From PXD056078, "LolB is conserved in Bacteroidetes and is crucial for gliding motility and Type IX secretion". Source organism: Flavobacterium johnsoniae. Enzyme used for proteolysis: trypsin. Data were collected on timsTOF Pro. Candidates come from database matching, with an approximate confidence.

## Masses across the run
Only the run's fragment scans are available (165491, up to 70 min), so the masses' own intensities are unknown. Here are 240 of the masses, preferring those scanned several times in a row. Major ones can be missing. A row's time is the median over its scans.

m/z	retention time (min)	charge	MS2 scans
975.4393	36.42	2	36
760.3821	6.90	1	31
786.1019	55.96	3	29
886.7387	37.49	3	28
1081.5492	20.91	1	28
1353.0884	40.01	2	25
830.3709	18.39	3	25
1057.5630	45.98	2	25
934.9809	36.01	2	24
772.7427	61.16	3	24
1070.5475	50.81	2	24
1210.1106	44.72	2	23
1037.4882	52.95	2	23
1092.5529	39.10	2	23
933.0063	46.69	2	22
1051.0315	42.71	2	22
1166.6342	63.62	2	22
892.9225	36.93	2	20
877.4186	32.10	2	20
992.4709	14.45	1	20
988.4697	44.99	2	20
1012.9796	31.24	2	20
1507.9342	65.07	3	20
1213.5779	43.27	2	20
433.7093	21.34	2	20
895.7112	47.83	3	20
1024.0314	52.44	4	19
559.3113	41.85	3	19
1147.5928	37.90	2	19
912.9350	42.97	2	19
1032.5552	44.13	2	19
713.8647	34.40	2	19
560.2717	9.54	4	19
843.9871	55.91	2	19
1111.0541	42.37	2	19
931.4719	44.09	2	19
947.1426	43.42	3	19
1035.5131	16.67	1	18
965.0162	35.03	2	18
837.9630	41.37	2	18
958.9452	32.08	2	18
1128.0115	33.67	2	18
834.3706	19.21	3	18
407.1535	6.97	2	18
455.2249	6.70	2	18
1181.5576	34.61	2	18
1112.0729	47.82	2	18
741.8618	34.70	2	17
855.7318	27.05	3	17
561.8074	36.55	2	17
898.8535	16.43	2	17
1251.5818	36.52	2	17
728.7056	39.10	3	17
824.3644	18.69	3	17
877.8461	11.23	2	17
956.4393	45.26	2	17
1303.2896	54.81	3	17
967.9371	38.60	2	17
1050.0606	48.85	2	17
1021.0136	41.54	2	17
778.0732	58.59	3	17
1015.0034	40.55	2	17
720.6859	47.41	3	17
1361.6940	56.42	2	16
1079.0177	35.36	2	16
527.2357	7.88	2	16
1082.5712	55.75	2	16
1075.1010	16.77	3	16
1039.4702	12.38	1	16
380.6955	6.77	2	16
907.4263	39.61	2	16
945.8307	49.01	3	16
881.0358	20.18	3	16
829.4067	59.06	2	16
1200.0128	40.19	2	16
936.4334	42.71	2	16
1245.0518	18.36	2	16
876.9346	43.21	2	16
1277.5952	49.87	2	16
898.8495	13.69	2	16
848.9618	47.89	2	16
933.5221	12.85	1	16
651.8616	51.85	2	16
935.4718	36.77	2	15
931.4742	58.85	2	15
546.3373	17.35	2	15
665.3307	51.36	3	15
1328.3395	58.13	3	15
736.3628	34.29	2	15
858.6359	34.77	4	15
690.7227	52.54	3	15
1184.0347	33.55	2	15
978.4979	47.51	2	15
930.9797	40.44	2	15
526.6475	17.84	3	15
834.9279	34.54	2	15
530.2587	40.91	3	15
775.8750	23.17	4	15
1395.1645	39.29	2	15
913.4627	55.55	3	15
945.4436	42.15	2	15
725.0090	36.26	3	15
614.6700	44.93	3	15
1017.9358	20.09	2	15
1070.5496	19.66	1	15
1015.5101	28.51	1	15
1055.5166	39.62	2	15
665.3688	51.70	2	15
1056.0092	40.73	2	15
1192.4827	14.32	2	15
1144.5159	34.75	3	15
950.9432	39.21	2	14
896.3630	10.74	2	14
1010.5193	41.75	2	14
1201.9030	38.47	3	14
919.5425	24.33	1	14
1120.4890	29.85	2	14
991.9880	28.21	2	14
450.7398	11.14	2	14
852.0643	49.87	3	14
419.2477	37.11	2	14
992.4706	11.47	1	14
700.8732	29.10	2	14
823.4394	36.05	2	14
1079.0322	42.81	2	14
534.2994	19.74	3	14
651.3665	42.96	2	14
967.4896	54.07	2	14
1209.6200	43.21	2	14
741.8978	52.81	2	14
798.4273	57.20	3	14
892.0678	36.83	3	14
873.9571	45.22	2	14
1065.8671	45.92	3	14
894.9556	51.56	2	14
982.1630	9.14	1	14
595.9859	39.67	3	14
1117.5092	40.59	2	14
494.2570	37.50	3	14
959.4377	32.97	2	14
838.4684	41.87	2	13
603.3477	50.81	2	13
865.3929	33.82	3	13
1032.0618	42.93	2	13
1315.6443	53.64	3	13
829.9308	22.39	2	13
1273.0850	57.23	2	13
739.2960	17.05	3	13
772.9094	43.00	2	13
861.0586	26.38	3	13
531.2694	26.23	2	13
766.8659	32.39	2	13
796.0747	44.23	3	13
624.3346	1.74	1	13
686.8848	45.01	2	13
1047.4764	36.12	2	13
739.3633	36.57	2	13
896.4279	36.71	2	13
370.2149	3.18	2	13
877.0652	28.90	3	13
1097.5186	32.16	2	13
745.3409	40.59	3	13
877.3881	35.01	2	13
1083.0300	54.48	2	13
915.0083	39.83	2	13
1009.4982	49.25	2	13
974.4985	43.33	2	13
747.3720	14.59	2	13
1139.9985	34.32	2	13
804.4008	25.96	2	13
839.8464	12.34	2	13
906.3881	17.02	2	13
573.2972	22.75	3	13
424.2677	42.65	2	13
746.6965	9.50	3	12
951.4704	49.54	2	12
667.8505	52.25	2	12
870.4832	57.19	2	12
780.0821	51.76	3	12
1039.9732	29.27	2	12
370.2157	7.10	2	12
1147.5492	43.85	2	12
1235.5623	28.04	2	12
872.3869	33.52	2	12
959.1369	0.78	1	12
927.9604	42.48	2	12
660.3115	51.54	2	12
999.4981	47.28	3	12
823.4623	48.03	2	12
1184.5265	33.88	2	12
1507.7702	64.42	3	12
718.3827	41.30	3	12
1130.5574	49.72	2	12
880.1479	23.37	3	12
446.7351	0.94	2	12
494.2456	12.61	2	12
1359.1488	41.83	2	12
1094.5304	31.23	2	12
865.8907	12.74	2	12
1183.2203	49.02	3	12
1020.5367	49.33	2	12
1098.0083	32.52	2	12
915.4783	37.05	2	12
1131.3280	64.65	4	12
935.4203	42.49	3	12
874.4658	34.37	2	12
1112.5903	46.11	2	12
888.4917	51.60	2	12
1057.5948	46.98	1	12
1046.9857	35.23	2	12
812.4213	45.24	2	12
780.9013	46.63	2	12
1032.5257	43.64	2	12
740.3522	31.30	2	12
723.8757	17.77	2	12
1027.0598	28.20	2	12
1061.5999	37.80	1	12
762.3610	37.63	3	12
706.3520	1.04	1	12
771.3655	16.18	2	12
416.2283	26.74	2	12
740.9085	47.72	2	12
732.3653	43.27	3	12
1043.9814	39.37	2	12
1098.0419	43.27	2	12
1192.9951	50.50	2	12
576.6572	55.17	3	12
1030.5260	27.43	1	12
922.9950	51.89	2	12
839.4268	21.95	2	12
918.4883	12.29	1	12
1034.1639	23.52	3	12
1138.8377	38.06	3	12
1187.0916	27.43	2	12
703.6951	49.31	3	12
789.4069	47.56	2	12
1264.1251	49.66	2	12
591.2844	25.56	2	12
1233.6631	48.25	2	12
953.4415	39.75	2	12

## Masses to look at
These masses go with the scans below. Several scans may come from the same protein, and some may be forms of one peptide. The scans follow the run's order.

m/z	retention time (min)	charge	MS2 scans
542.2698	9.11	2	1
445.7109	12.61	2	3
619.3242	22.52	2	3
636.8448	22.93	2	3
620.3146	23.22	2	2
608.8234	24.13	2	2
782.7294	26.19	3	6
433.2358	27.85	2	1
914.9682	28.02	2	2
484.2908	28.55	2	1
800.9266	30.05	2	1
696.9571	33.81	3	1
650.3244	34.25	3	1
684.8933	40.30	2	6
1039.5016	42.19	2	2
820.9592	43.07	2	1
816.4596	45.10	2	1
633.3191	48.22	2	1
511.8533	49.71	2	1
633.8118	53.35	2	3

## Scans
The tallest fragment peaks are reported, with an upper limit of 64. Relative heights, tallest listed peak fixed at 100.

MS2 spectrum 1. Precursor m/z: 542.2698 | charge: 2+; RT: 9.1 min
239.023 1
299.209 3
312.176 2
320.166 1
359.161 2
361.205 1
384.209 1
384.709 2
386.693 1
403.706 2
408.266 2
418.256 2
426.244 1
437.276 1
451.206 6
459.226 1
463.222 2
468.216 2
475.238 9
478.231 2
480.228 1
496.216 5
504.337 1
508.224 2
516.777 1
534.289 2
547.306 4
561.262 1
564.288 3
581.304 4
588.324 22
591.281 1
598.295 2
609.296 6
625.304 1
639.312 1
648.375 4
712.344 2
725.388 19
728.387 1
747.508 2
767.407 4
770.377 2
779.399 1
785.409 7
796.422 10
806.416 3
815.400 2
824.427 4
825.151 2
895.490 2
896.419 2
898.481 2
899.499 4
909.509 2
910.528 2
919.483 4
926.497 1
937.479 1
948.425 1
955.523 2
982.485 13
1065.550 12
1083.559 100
ID: TGEAHLYHR (99%)
Protein: Large ribosomal subunit protein bL32 (rpmF, A5FM90)
Peak assignments:
y2 312.176
b4 359.161
y3 475.238
b5 496.216
a6 581.304
y4 588.324
b6-H2O 591.281
b6 609.296
y5 725.388
y6-NH3 779.399
y6 796.422
y8 982.485

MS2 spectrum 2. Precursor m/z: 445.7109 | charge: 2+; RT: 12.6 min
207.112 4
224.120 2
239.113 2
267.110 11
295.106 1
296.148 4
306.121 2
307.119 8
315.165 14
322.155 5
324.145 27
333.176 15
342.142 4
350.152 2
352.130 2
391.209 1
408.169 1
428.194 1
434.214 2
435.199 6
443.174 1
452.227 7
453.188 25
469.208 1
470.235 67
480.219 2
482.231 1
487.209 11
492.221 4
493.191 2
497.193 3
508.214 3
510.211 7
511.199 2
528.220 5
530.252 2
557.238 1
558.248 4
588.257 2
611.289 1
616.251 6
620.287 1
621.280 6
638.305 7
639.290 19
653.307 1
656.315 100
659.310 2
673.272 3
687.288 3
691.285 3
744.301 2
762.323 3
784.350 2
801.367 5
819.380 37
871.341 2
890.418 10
ID: AYWHEGK (99%)
Protein: Large ribosomal subunit protein bL32 (rpmF, A5FM90)
Peak assignments:
a2 207.112
HE-CO internal 239.113
HE internal 267.110
WH-CO internal 296.148
y3-H2O 315.165
YW-CO internal 322.155
WH internal 324.145
y3 333.176
YW internal 350.152
y4-H2O 452.227
WHE internal 453.188
y4 470.235
YWH internal 487.209
WHEG internal 510.211
a4 530.252
b4 558.248
YWHE internal 616.251
y5-H2O 638.305
y5-NH3 639.290
y5 656.315
b5 687.288
b6 744.301
y6-H2O 801.367
y6 819.380
p 890.418

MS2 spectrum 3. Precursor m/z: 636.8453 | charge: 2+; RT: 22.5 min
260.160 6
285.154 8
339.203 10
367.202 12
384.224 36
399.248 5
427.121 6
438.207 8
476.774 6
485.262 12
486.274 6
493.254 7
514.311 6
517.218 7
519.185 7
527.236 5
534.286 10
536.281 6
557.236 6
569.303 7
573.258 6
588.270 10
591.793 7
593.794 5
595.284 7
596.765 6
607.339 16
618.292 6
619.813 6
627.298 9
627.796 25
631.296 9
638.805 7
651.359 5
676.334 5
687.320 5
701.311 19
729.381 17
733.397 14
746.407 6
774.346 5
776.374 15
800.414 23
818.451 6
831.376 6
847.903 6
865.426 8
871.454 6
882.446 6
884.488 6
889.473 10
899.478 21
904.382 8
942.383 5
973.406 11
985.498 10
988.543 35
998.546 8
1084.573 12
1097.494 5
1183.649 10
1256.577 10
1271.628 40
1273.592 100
ID: GQVVIDK[Carbamidomethyl]SEAVA (65%); or GQVVID[Carbamidomethyl]KSEAVA (5%)
Same sequence; the site is what is uncertain.
Protein: Large ribosomal subunit protein bL32 (rpmF, A5FM90), if the peptide is right
Peak assignments for the first candidate:
y3 260.160
b3 285.154
b4-NH3 367.202
b4 384.224
y7 776.374
y8-H2O 871.454
b8 884.488
y8 889.473
y9 988.543
b10 1084.573
b11 1183.649

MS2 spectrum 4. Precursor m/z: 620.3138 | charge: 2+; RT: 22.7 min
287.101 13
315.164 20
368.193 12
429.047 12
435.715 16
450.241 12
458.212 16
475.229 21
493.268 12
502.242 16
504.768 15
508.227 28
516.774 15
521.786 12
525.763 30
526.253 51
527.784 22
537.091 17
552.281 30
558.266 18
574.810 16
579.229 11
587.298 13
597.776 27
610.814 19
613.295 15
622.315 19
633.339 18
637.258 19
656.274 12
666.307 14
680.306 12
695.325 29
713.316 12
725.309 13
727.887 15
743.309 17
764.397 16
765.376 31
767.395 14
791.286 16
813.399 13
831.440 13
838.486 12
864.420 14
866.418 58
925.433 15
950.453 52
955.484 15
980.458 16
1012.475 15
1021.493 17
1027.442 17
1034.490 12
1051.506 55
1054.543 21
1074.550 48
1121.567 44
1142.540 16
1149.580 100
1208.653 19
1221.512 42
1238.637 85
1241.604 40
ID: GQVVIDKSEAVA and an aluminium ion in place of three protons (+23.958 Da), position not fixed by the fragments (90%)
Protein: Large ribosomal subunit protein bL32 (rpmF, A5FM90)
Peak assignments:
b10++ 526.253
y10++ 527.784
y6-NH3 587.298
y7-H2O 725.309
y7 743.309
b7 764.397
y9 955.484
b9 980.458
b10-NH3 1034.490
b10 1051.506
y10 1054.543

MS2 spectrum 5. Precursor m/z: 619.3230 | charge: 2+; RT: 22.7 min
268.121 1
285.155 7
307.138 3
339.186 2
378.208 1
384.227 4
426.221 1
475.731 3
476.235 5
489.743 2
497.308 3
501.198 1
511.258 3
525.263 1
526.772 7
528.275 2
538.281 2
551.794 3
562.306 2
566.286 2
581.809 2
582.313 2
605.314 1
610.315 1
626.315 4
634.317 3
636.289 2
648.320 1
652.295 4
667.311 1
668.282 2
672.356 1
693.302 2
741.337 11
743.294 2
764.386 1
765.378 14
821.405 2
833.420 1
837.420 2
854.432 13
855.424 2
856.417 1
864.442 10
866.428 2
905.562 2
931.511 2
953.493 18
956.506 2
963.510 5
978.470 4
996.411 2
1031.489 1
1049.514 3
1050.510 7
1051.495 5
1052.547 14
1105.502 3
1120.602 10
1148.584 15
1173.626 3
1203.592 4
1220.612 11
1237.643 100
Against scan 4, the neutral mass is about 1.98 Da lighter. Moved by the same mass, divided by the ion's charge: scan 4's b9 to 978.470, b10 to 1049.514, b10++ to 525.263, y7 to 741.337, y9 to 953.493.
ID: GQVVIDKSEAVA + a sodium ion in place of a proton (+21.982 Da) (site open) (90%)
Protein: Large ribosomal subunit protein bL32 (rpmF, A5FM90)
Peak assignments:
b3 285.155
b4 384.227
b9++ 489.743
b5 497.308
b10++ 525.263
b11-NH3++ 566.286
y11-H2O++ 581.809
y11-H2O++ iso1 582.313
p-H2O++ 610.315
y6 626.315
y7 741.337
y8 854.432
y9 953.493
b9 978.470
b10 1049.514
y10 1052.547
b11 1148.584
p 1237.643

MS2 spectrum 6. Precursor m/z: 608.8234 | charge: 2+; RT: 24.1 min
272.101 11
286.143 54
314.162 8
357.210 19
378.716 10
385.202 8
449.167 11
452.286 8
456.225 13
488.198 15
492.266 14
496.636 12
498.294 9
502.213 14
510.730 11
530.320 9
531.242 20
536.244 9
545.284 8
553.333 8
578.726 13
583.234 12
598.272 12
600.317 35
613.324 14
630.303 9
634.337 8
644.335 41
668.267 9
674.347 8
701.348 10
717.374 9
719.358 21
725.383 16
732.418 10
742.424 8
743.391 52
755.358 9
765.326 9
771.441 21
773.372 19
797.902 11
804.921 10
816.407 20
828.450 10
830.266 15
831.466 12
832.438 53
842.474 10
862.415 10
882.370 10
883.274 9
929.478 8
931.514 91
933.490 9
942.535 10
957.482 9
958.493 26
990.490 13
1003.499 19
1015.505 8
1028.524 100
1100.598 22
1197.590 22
ID: GQ[Deamidated]VVIDKSEAVA (98%)
Protein: Large ribosomal subunit protein bL32 (rpmF, A5FM90)
Peak assignments:
b3 286.143
b4 385.202
b5 498.294
p-NH3++ 600.317
b6 613.324
y7-H2O 701.348
y7 719.358
b8 828.450
y8 832.438
y9 931.514
b9 957.482
b10 1028.524

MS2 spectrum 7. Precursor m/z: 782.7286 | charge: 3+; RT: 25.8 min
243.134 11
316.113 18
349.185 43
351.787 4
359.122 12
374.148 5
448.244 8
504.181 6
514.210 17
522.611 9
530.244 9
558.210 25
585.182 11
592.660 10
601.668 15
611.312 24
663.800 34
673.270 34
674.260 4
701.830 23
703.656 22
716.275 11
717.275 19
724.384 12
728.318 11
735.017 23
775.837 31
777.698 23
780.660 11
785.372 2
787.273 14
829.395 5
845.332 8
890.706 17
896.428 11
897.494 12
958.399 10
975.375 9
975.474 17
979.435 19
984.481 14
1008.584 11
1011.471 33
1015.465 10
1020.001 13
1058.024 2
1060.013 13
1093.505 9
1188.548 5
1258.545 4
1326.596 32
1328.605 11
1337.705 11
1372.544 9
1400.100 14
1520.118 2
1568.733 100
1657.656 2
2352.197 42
ID: not identified

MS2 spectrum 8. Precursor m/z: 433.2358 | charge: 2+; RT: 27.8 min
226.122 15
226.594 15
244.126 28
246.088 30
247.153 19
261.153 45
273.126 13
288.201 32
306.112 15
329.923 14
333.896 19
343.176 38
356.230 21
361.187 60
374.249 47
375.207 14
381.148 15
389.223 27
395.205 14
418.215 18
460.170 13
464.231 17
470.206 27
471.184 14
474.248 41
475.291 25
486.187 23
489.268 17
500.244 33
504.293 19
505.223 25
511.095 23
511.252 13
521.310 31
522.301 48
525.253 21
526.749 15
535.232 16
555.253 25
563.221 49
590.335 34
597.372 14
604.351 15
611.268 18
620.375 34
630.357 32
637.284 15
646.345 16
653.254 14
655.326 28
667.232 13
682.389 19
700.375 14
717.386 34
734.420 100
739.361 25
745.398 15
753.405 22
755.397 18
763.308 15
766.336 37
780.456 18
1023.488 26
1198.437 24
ID: MNVFINK (95%)
Protein: Glyoxylate/hydroxypyruvate reductase B (Fjoh_1909, A5FIN4)
Peak assignments:
y2-NH3 244.126
b2 246.088
y2 261.153
y3-H2O 356.230
y4 521.310
y5 620.375
y6-NH3 717.386
y6 734.420

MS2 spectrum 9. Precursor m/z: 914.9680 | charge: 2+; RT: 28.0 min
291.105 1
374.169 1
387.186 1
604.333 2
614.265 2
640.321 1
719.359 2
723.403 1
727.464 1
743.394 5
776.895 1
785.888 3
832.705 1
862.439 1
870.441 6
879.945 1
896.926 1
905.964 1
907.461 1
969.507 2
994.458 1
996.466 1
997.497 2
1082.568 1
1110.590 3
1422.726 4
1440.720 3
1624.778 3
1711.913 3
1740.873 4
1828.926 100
Relative to scan 6, the neutral mass is about 612.29 Da heavier. Recurring here: that scan's y7. Moved by the same mass: scan 6's b4 to 997.497 (b8 here), b5 to 1110.590 (b9 here), b8 to 1440.720 (b12 here).
ID: MYYRGQVVIDKSEAVA (90%)
Protein: Large ribosomal subunit protein bL32 (rpmF, A5FM90)
Peak assignments:
y6 604.333
b4 614.265
y7 719.359
b15++ 870.441
p-H2O++ 905.964
b8 997.497
b9 1110.590
b12-H2O 1422.726
b12 1440.720
p 1828.926

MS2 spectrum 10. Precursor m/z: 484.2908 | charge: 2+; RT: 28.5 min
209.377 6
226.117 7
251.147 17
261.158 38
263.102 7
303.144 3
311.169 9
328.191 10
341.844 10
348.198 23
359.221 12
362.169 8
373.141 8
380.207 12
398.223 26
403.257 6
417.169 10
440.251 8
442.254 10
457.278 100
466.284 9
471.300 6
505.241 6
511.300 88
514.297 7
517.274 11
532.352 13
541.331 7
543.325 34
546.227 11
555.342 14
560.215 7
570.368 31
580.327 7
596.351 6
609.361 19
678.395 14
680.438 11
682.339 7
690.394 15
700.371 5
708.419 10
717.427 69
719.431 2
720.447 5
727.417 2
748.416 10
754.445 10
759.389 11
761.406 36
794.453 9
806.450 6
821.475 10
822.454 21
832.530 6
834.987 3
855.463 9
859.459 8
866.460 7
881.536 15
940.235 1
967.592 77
ID: HLFLPVNK (99%)
Protein: asparaginase (SAMN05444388_101669, A0A1M5H2C4)
Peak assignments:
b2 251.147
y2 261.158
y6++ 359.221
b3-H2O 380.207
b3 398.223
y4-NH3 440.251
y4 457.278
LFLP internal 471.300
b4 511.300
y5 570.368
y6 717.427
b7 821.475

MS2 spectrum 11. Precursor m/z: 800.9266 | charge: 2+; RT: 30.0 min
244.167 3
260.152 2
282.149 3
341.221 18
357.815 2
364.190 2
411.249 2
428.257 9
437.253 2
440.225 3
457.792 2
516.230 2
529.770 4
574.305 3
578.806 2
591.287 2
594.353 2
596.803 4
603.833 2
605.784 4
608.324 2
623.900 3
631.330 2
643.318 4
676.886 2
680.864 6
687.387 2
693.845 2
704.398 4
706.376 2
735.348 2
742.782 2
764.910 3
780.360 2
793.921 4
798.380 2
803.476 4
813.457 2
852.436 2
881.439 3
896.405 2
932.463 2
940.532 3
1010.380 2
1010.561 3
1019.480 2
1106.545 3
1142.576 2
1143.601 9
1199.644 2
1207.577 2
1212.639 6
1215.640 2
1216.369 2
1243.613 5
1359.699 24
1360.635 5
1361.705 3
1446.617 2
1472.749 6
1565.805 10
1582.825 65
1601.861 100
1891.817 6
ID: QIFANSHVIYSPPK (99%)
Protein: Uncharacterized protein (Fjoh_1547, A5FJP7)
Peak assignments:
y2 244.167
SPP internal 282.149
y3 341.221
IYS internal 364.190
y4 428.257
SHVI internal 437.253
b8-H2O++ 440.225
b5 574.305
b10-NH3++ 578.806
b6-H2O 643.318
y6-NH3 687.387
y6 704.398
b7 798.380
y7 803.476
y8 940.532
b9 1010.561
y11 1212.639
b11-NH3 1243.613
y12 1359.699

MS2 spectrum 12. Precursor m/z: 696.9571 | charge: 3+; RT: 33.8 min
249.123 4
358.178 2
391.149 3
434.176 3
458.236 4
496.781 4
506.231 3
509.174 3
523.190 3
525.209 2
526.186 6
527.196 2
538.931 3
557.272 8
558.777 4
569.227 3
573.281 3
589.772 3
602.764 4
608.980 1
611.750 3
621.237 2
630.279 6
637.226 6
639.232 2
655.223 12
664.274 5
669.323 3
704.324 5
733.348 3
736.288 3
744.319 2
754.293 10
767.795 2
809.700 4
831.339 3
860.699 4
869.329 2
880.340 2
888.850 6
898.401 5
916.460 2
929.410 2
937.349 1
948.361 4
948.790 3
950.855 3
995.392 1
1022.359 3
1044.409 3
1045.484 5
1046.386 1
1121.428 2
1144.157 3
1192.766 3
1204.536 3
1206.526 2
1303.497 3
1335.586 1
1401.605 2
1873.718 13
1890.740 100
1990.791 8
ID: not identified

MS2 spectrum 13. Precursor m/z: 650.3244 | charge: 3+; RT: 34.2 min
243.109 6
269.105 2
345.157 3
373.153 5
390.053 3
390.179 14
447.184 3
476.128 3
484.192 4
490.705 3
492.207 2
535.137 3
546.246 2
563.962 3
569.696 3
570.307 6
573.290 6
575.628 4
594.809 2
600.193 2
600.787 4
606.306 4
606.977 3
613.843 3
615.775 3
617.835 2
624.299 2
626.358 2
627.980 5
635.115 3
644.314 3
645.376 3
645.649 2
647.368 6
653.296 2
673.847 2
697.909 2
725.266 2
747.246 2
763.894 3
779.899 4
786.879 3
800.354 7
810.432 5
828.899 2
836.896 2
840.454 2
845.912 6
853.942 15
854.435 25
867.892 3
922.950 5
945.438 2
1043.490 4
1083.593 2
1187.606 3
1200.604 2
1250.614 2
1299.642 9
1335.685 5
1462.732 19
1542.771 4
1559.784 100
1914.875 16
ID: NQFPQFNENVRDELAK (90%)
Protein: Uncharacterized protein (Fjoh_1547, A5FJP7)
Peak assignments:
b2 243.109
b3-NH3 373.153
b3 390.179
p-H2O+++ 644.314
y10 1187.606
y12 1462.732
y13-NH3 1542.771
y13 1559.784

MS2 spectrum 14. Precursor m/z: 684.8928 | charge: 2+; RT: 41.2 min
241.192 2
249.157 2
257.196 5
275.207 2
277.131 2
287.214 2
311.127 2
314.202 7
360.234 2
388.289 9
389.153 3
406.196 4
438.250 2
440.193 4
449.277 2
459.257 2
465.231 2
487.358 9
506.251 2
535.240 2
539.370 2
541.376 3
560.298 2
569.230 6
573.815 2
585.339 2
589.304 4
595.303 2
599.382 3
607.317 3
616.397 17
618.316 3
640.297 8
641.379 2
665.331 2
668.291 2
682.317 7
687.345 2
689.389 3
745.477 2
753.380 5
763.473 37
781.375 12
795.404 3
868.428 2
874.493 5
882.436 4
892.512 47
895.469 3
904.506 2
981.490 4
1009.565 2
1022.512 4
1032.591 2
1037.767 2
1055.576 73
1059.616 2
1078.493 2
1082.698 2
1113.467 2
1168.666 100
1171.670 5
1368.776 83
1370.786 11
ID: SILYEFEVLKK (99%)
Protein: Uncharacterized protein (Fjoh_1547, A5FJP7)
Peak assignments:
y2-H2O 257.196
y2 275.207
b3 314.202
y3 388.289
LYE internal 406.196
y7-NH3++ 438.250
b4-H2O 459.257
y4 487.358
y5-NH3 599.382
y5 616.397
y10++ 641.379
b6 753.380
y6 763.473
y7-H2O 874.493
b7 882.436
y7 892.512
b8 981.490
y8 1055.576
y9 1168.666
p 1368.776

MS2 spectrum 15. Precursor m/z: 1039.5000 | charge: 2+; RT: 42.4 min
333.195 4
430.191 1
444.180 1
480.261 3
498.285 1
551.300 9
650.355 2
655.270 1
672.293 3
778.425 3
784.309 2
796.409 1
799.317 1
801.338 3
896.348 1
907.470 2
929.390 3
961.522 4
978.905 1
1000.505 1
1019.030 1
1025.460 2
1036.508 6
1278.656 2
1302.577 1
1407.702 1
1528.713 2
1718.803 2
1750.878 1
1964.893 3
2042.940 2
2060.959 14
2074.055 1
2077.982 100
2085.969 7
ID: IDNSNQEQLEEQVAFWK (99%)
Protein: GTPase Era (era, A0A1M5UDU2)
Peak assignments:
y2 333.195
b4 430.191
NSNQ internal 444.180
y3 480.261
y4 551.300
y5 650.355
b6-NH3 655.270
b6 672.293
y6 778.425
b7-NH3 784.309
b7 801.338
y7 907.470
b8 929.390
b9-NH3 1025.460
y8 1036.508
y14-NH3 1718.803
y16 1964.893
p 2077.982

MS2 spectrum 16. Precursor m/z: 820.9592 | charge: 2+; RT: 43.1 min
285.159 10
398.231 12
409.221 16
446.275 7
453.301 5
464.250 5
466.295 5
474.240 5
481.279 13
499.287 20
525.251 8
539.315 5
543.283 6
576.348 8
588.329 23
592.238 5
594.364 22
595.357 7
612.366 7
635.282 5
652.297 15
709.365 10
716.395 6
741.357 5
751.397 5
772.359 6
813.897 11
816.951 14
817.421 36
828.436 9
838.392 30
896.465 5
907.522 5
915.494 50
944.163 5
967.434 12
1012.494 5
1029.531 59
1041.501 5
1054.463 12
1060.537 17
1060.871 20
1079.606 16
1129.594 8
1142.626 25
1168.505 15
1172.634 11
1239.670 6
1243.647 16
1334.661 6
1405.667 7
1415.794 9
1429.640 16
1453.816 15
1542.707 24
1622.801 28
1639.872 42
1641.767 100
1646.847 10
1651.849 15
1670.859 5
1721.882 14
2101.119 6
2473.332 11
ID: GINLTINPTENVLSR (90%)
Protein: Glyoxylate/hydroxypyruvate reductase B (Fjoh_1909, A5FIN4)
Peak assignments:
b3 285.159
b5-H2O 481.279
b5 499.287
b6-H2O 594.364
b6 612.366
y8 915.494
y9-NH3 1012.494
y9 1029.531
y10 1142.626
y11 1243.647

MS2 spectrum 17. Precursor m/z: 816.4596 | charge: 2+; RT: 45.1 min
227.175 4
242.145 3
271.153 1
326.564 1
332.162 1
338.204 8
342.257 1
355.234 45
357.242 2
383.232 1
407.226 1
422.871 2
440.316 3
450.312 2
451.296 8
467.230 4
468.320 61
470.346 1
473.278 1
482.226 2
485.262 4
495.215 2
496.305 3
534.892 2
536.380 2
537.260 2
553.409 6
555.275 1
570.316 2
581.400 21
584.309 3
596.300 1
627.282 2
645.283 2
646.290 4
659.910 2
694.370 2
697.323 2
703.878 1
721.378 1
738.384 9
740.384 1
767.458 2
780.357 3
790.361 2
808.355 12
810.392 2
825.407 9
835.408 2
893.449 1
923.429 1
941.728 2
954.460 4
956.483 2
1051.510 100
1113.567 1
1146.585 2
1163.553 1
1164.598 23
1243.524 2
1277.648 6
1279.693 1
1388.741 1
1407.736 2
ID: IIQLLPESPAYYPK (99%)
Protein: GTPase Era (era, A0A1M5UDU2)
Peak assignments:
b2 227.175
PAY internal 332.162
b3-NH3 338.204
b3 355.234
y3 407.226
b4-H2O 450.312
b4-NH3 451.296
b4 468.320
PESPA internal 482.226
a5 553.409
b5 581.400
y12-H2O++ 694.370
y6 738.384
y7 825.407
y8 954.460
y9 1051.510
y10-H2O 1146.585
y10 1164.598
b12 1388.741

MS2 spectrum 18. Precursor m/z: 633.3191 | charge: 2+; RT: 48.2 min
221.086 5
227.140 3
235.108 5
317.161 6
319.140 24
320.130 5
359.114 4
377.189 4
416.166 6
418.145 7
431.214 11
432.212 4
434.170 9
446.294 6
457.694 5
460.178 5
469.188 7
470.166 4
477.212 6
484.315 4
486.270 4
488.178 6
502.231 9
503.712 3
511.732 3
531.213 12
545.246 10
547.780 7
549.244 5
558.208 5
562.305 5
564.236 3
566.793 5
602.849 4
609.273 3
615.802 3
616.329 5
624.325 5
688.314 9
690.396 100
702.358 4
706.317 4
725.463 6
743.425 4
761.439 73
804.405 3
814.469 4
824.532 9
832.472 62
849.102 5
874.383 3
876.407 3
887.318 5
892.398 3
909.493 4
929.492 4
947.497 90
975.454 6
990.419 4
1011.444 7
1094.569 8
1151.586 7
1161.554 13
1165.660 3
ID: NGFDAAPFWLK (99%)
Protein: Uncharacterized protein (Fjoh_1547, A5FJP7)
Peak assignments:
b3 319.140
b4 434.170
b5-NH3 488.178
y9++ 547.780
y5 690.396
y6 761.439
y7 832.472
y8-H2O 929.492
y8 947.497
y9 1094.569
y10 1151.586

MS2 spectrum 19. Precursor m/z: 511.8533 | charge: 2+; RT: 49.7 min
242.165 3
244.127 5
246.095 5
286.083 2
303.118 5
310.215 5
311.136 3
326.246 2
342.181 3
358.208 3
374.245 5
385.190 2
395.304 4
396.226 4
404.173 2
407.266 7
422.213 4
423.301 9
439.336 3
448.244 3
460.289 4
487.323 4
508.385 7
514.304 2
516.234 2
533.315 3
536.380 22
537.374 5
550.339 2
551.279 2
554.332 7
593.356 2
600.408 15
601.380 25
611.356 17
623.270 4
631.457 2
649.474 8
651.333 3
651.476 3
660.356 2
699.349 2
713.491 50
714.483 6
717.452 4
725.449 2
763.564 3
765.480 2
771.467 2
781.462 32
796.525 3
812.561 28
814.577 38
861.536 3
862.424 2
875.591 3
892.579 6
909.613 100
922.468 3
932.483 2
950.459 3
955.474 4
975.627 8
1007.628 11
ID: IPVLLLLNK (99%)
Protein: GTPase Era (era, A0A1M5UDU2)
Peak assignments:
y2-NH3 244.127
b3 310.215
VLL internal 326.246
y3 374.245
a4 395.304
b4 423.301
y4 487.323
a5 508.385
b5 536.380
y5 600.408
b6-H2O 631.457
b6 649.474
y6 713.491
y7 812.561
y8-NH3 892.579
y8 909.613

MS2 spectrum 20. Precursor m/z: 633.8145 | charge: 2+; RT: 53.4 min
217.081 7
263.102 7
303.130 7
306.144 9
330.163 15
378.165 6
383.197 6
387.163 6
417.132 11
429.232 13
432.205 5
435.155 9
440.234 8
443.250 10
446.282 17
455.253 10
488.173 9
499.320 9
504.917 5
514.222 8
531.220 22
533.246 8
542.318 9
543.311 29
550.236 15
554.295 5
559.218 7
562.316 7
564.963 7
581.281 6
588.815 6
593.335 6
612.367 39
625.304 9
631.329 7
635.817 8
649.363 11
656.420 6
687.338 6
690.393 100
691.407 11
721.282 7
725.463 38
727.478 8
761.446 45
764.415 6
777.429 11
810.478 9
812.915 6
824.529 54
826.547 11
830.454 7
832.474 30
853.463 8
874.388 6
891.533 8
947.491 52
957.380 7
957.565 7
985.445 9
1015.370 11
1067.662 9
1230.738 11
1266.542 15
Compared with scan 18, this peptide measures about 0.99 Da heavier. Recurring here: scan 18's y5, y6, y7 and y8. Moved by the same mass: scan 18's b4 to 435.155.
ID: N[Deamidated]GFDAAPFWLK (95%)
Protein: Uncharacterized protein (Fjoh_1547, A5FJP7)
Peak assignments:
b4 435.155
y3 446.282
b5-H2O 488.173
b6-H2O 559.218
y4 593.335
p-NH3++ 625.304
y5 690.393
y6 761.446
y7 832.474
y8 947.491

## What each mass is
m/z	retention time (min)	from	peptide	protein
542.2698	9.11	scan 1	TGEAHLYHR	rpmF
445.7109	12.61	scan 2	AYWHEGK	rpmF
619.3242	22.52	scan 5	GQVVIDKSEAVA and a sodium ion in place of a proton (+21.982 Da), position not fixed by the fragments	rpmF
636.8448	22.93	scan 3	GQVVIDK[Carbamidomethyl]SEAVA (uncertain)	rpmF, if the peptide is right
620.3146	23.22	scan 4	GQVVIDKSEAVA plus an aluminium ion in place of three protons (+23.958 Da), site not determined	rpmF
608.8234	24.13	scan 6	GQ[Deamidated]VVIDKSEAVA	rpmF
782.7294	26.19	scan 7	unlabelled	-
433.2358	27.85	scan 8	MNVFINK	Glyoxylate/hydroxypyruvate reductase B (A5FIN4)
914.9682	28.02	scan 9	MYYRGQVVIDKSEAVA	rpmF
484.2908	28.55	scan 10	HLFLPVNK	asparaginase (A0A1M5H2C4)
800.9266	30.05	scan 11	QIFANSHVIYSPPK	Uncharacterized protein (A5FJP7)
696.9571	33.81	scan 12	unlabelled	-
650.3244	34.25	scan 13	NQFPQFNENVRDELAK	Uncharacterized protein (A5FJP7)
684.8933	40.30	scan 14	SILYEFEVLKK	Uncharacterized protein (A5FJP7)
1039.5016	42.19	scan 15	IDNSNQEQLEEQVAFWK	era
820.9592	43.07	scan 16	GINLTINPTENVLSR	Glyoxylate/hydroxypyruvate reductase B (A5FIN4)
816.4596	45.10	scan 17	IIQLLPESPAYYPK	era
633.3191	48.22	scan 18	NGFDAAPFWLK	Uncharacterized protein (A5FJP7)
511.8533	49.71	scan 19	IPVLLLLNK	era
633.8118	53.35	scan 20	N[Deamidated]GFDAAPFWLK	Uncharacterized protein (A5FJP7)

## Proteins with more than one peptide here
- Scans 1, 2, 4, 5, 6 and 9: 4 peptides of Large ribosomal subunit protein bL32 (rpmF, A5FM90). These scans cover residues 33-64 of its 64 residues. Scan 3 may belong here too.
- Scans 8 and 16: 2 peptides of Glyoxylate/hydroxypyruvate reductase B (Fjoh_1909, A5FIN4). These scans cover residues 1-7 and 21-35 of its 325 residues.
- Scans 11, 13, 14, 18 and 20: 4 peptides of Uncharacterized protein (Fjoh_1547, A5FJP7). These scans cover residues 23-44 and 47-76 of its 421 residues.
- Scans 15, 17 and 19: 3 peptides of GTPase Era (era, A0A1M5UDU2). These scans cover residues 113-138 and 164-177 of its 293 residues.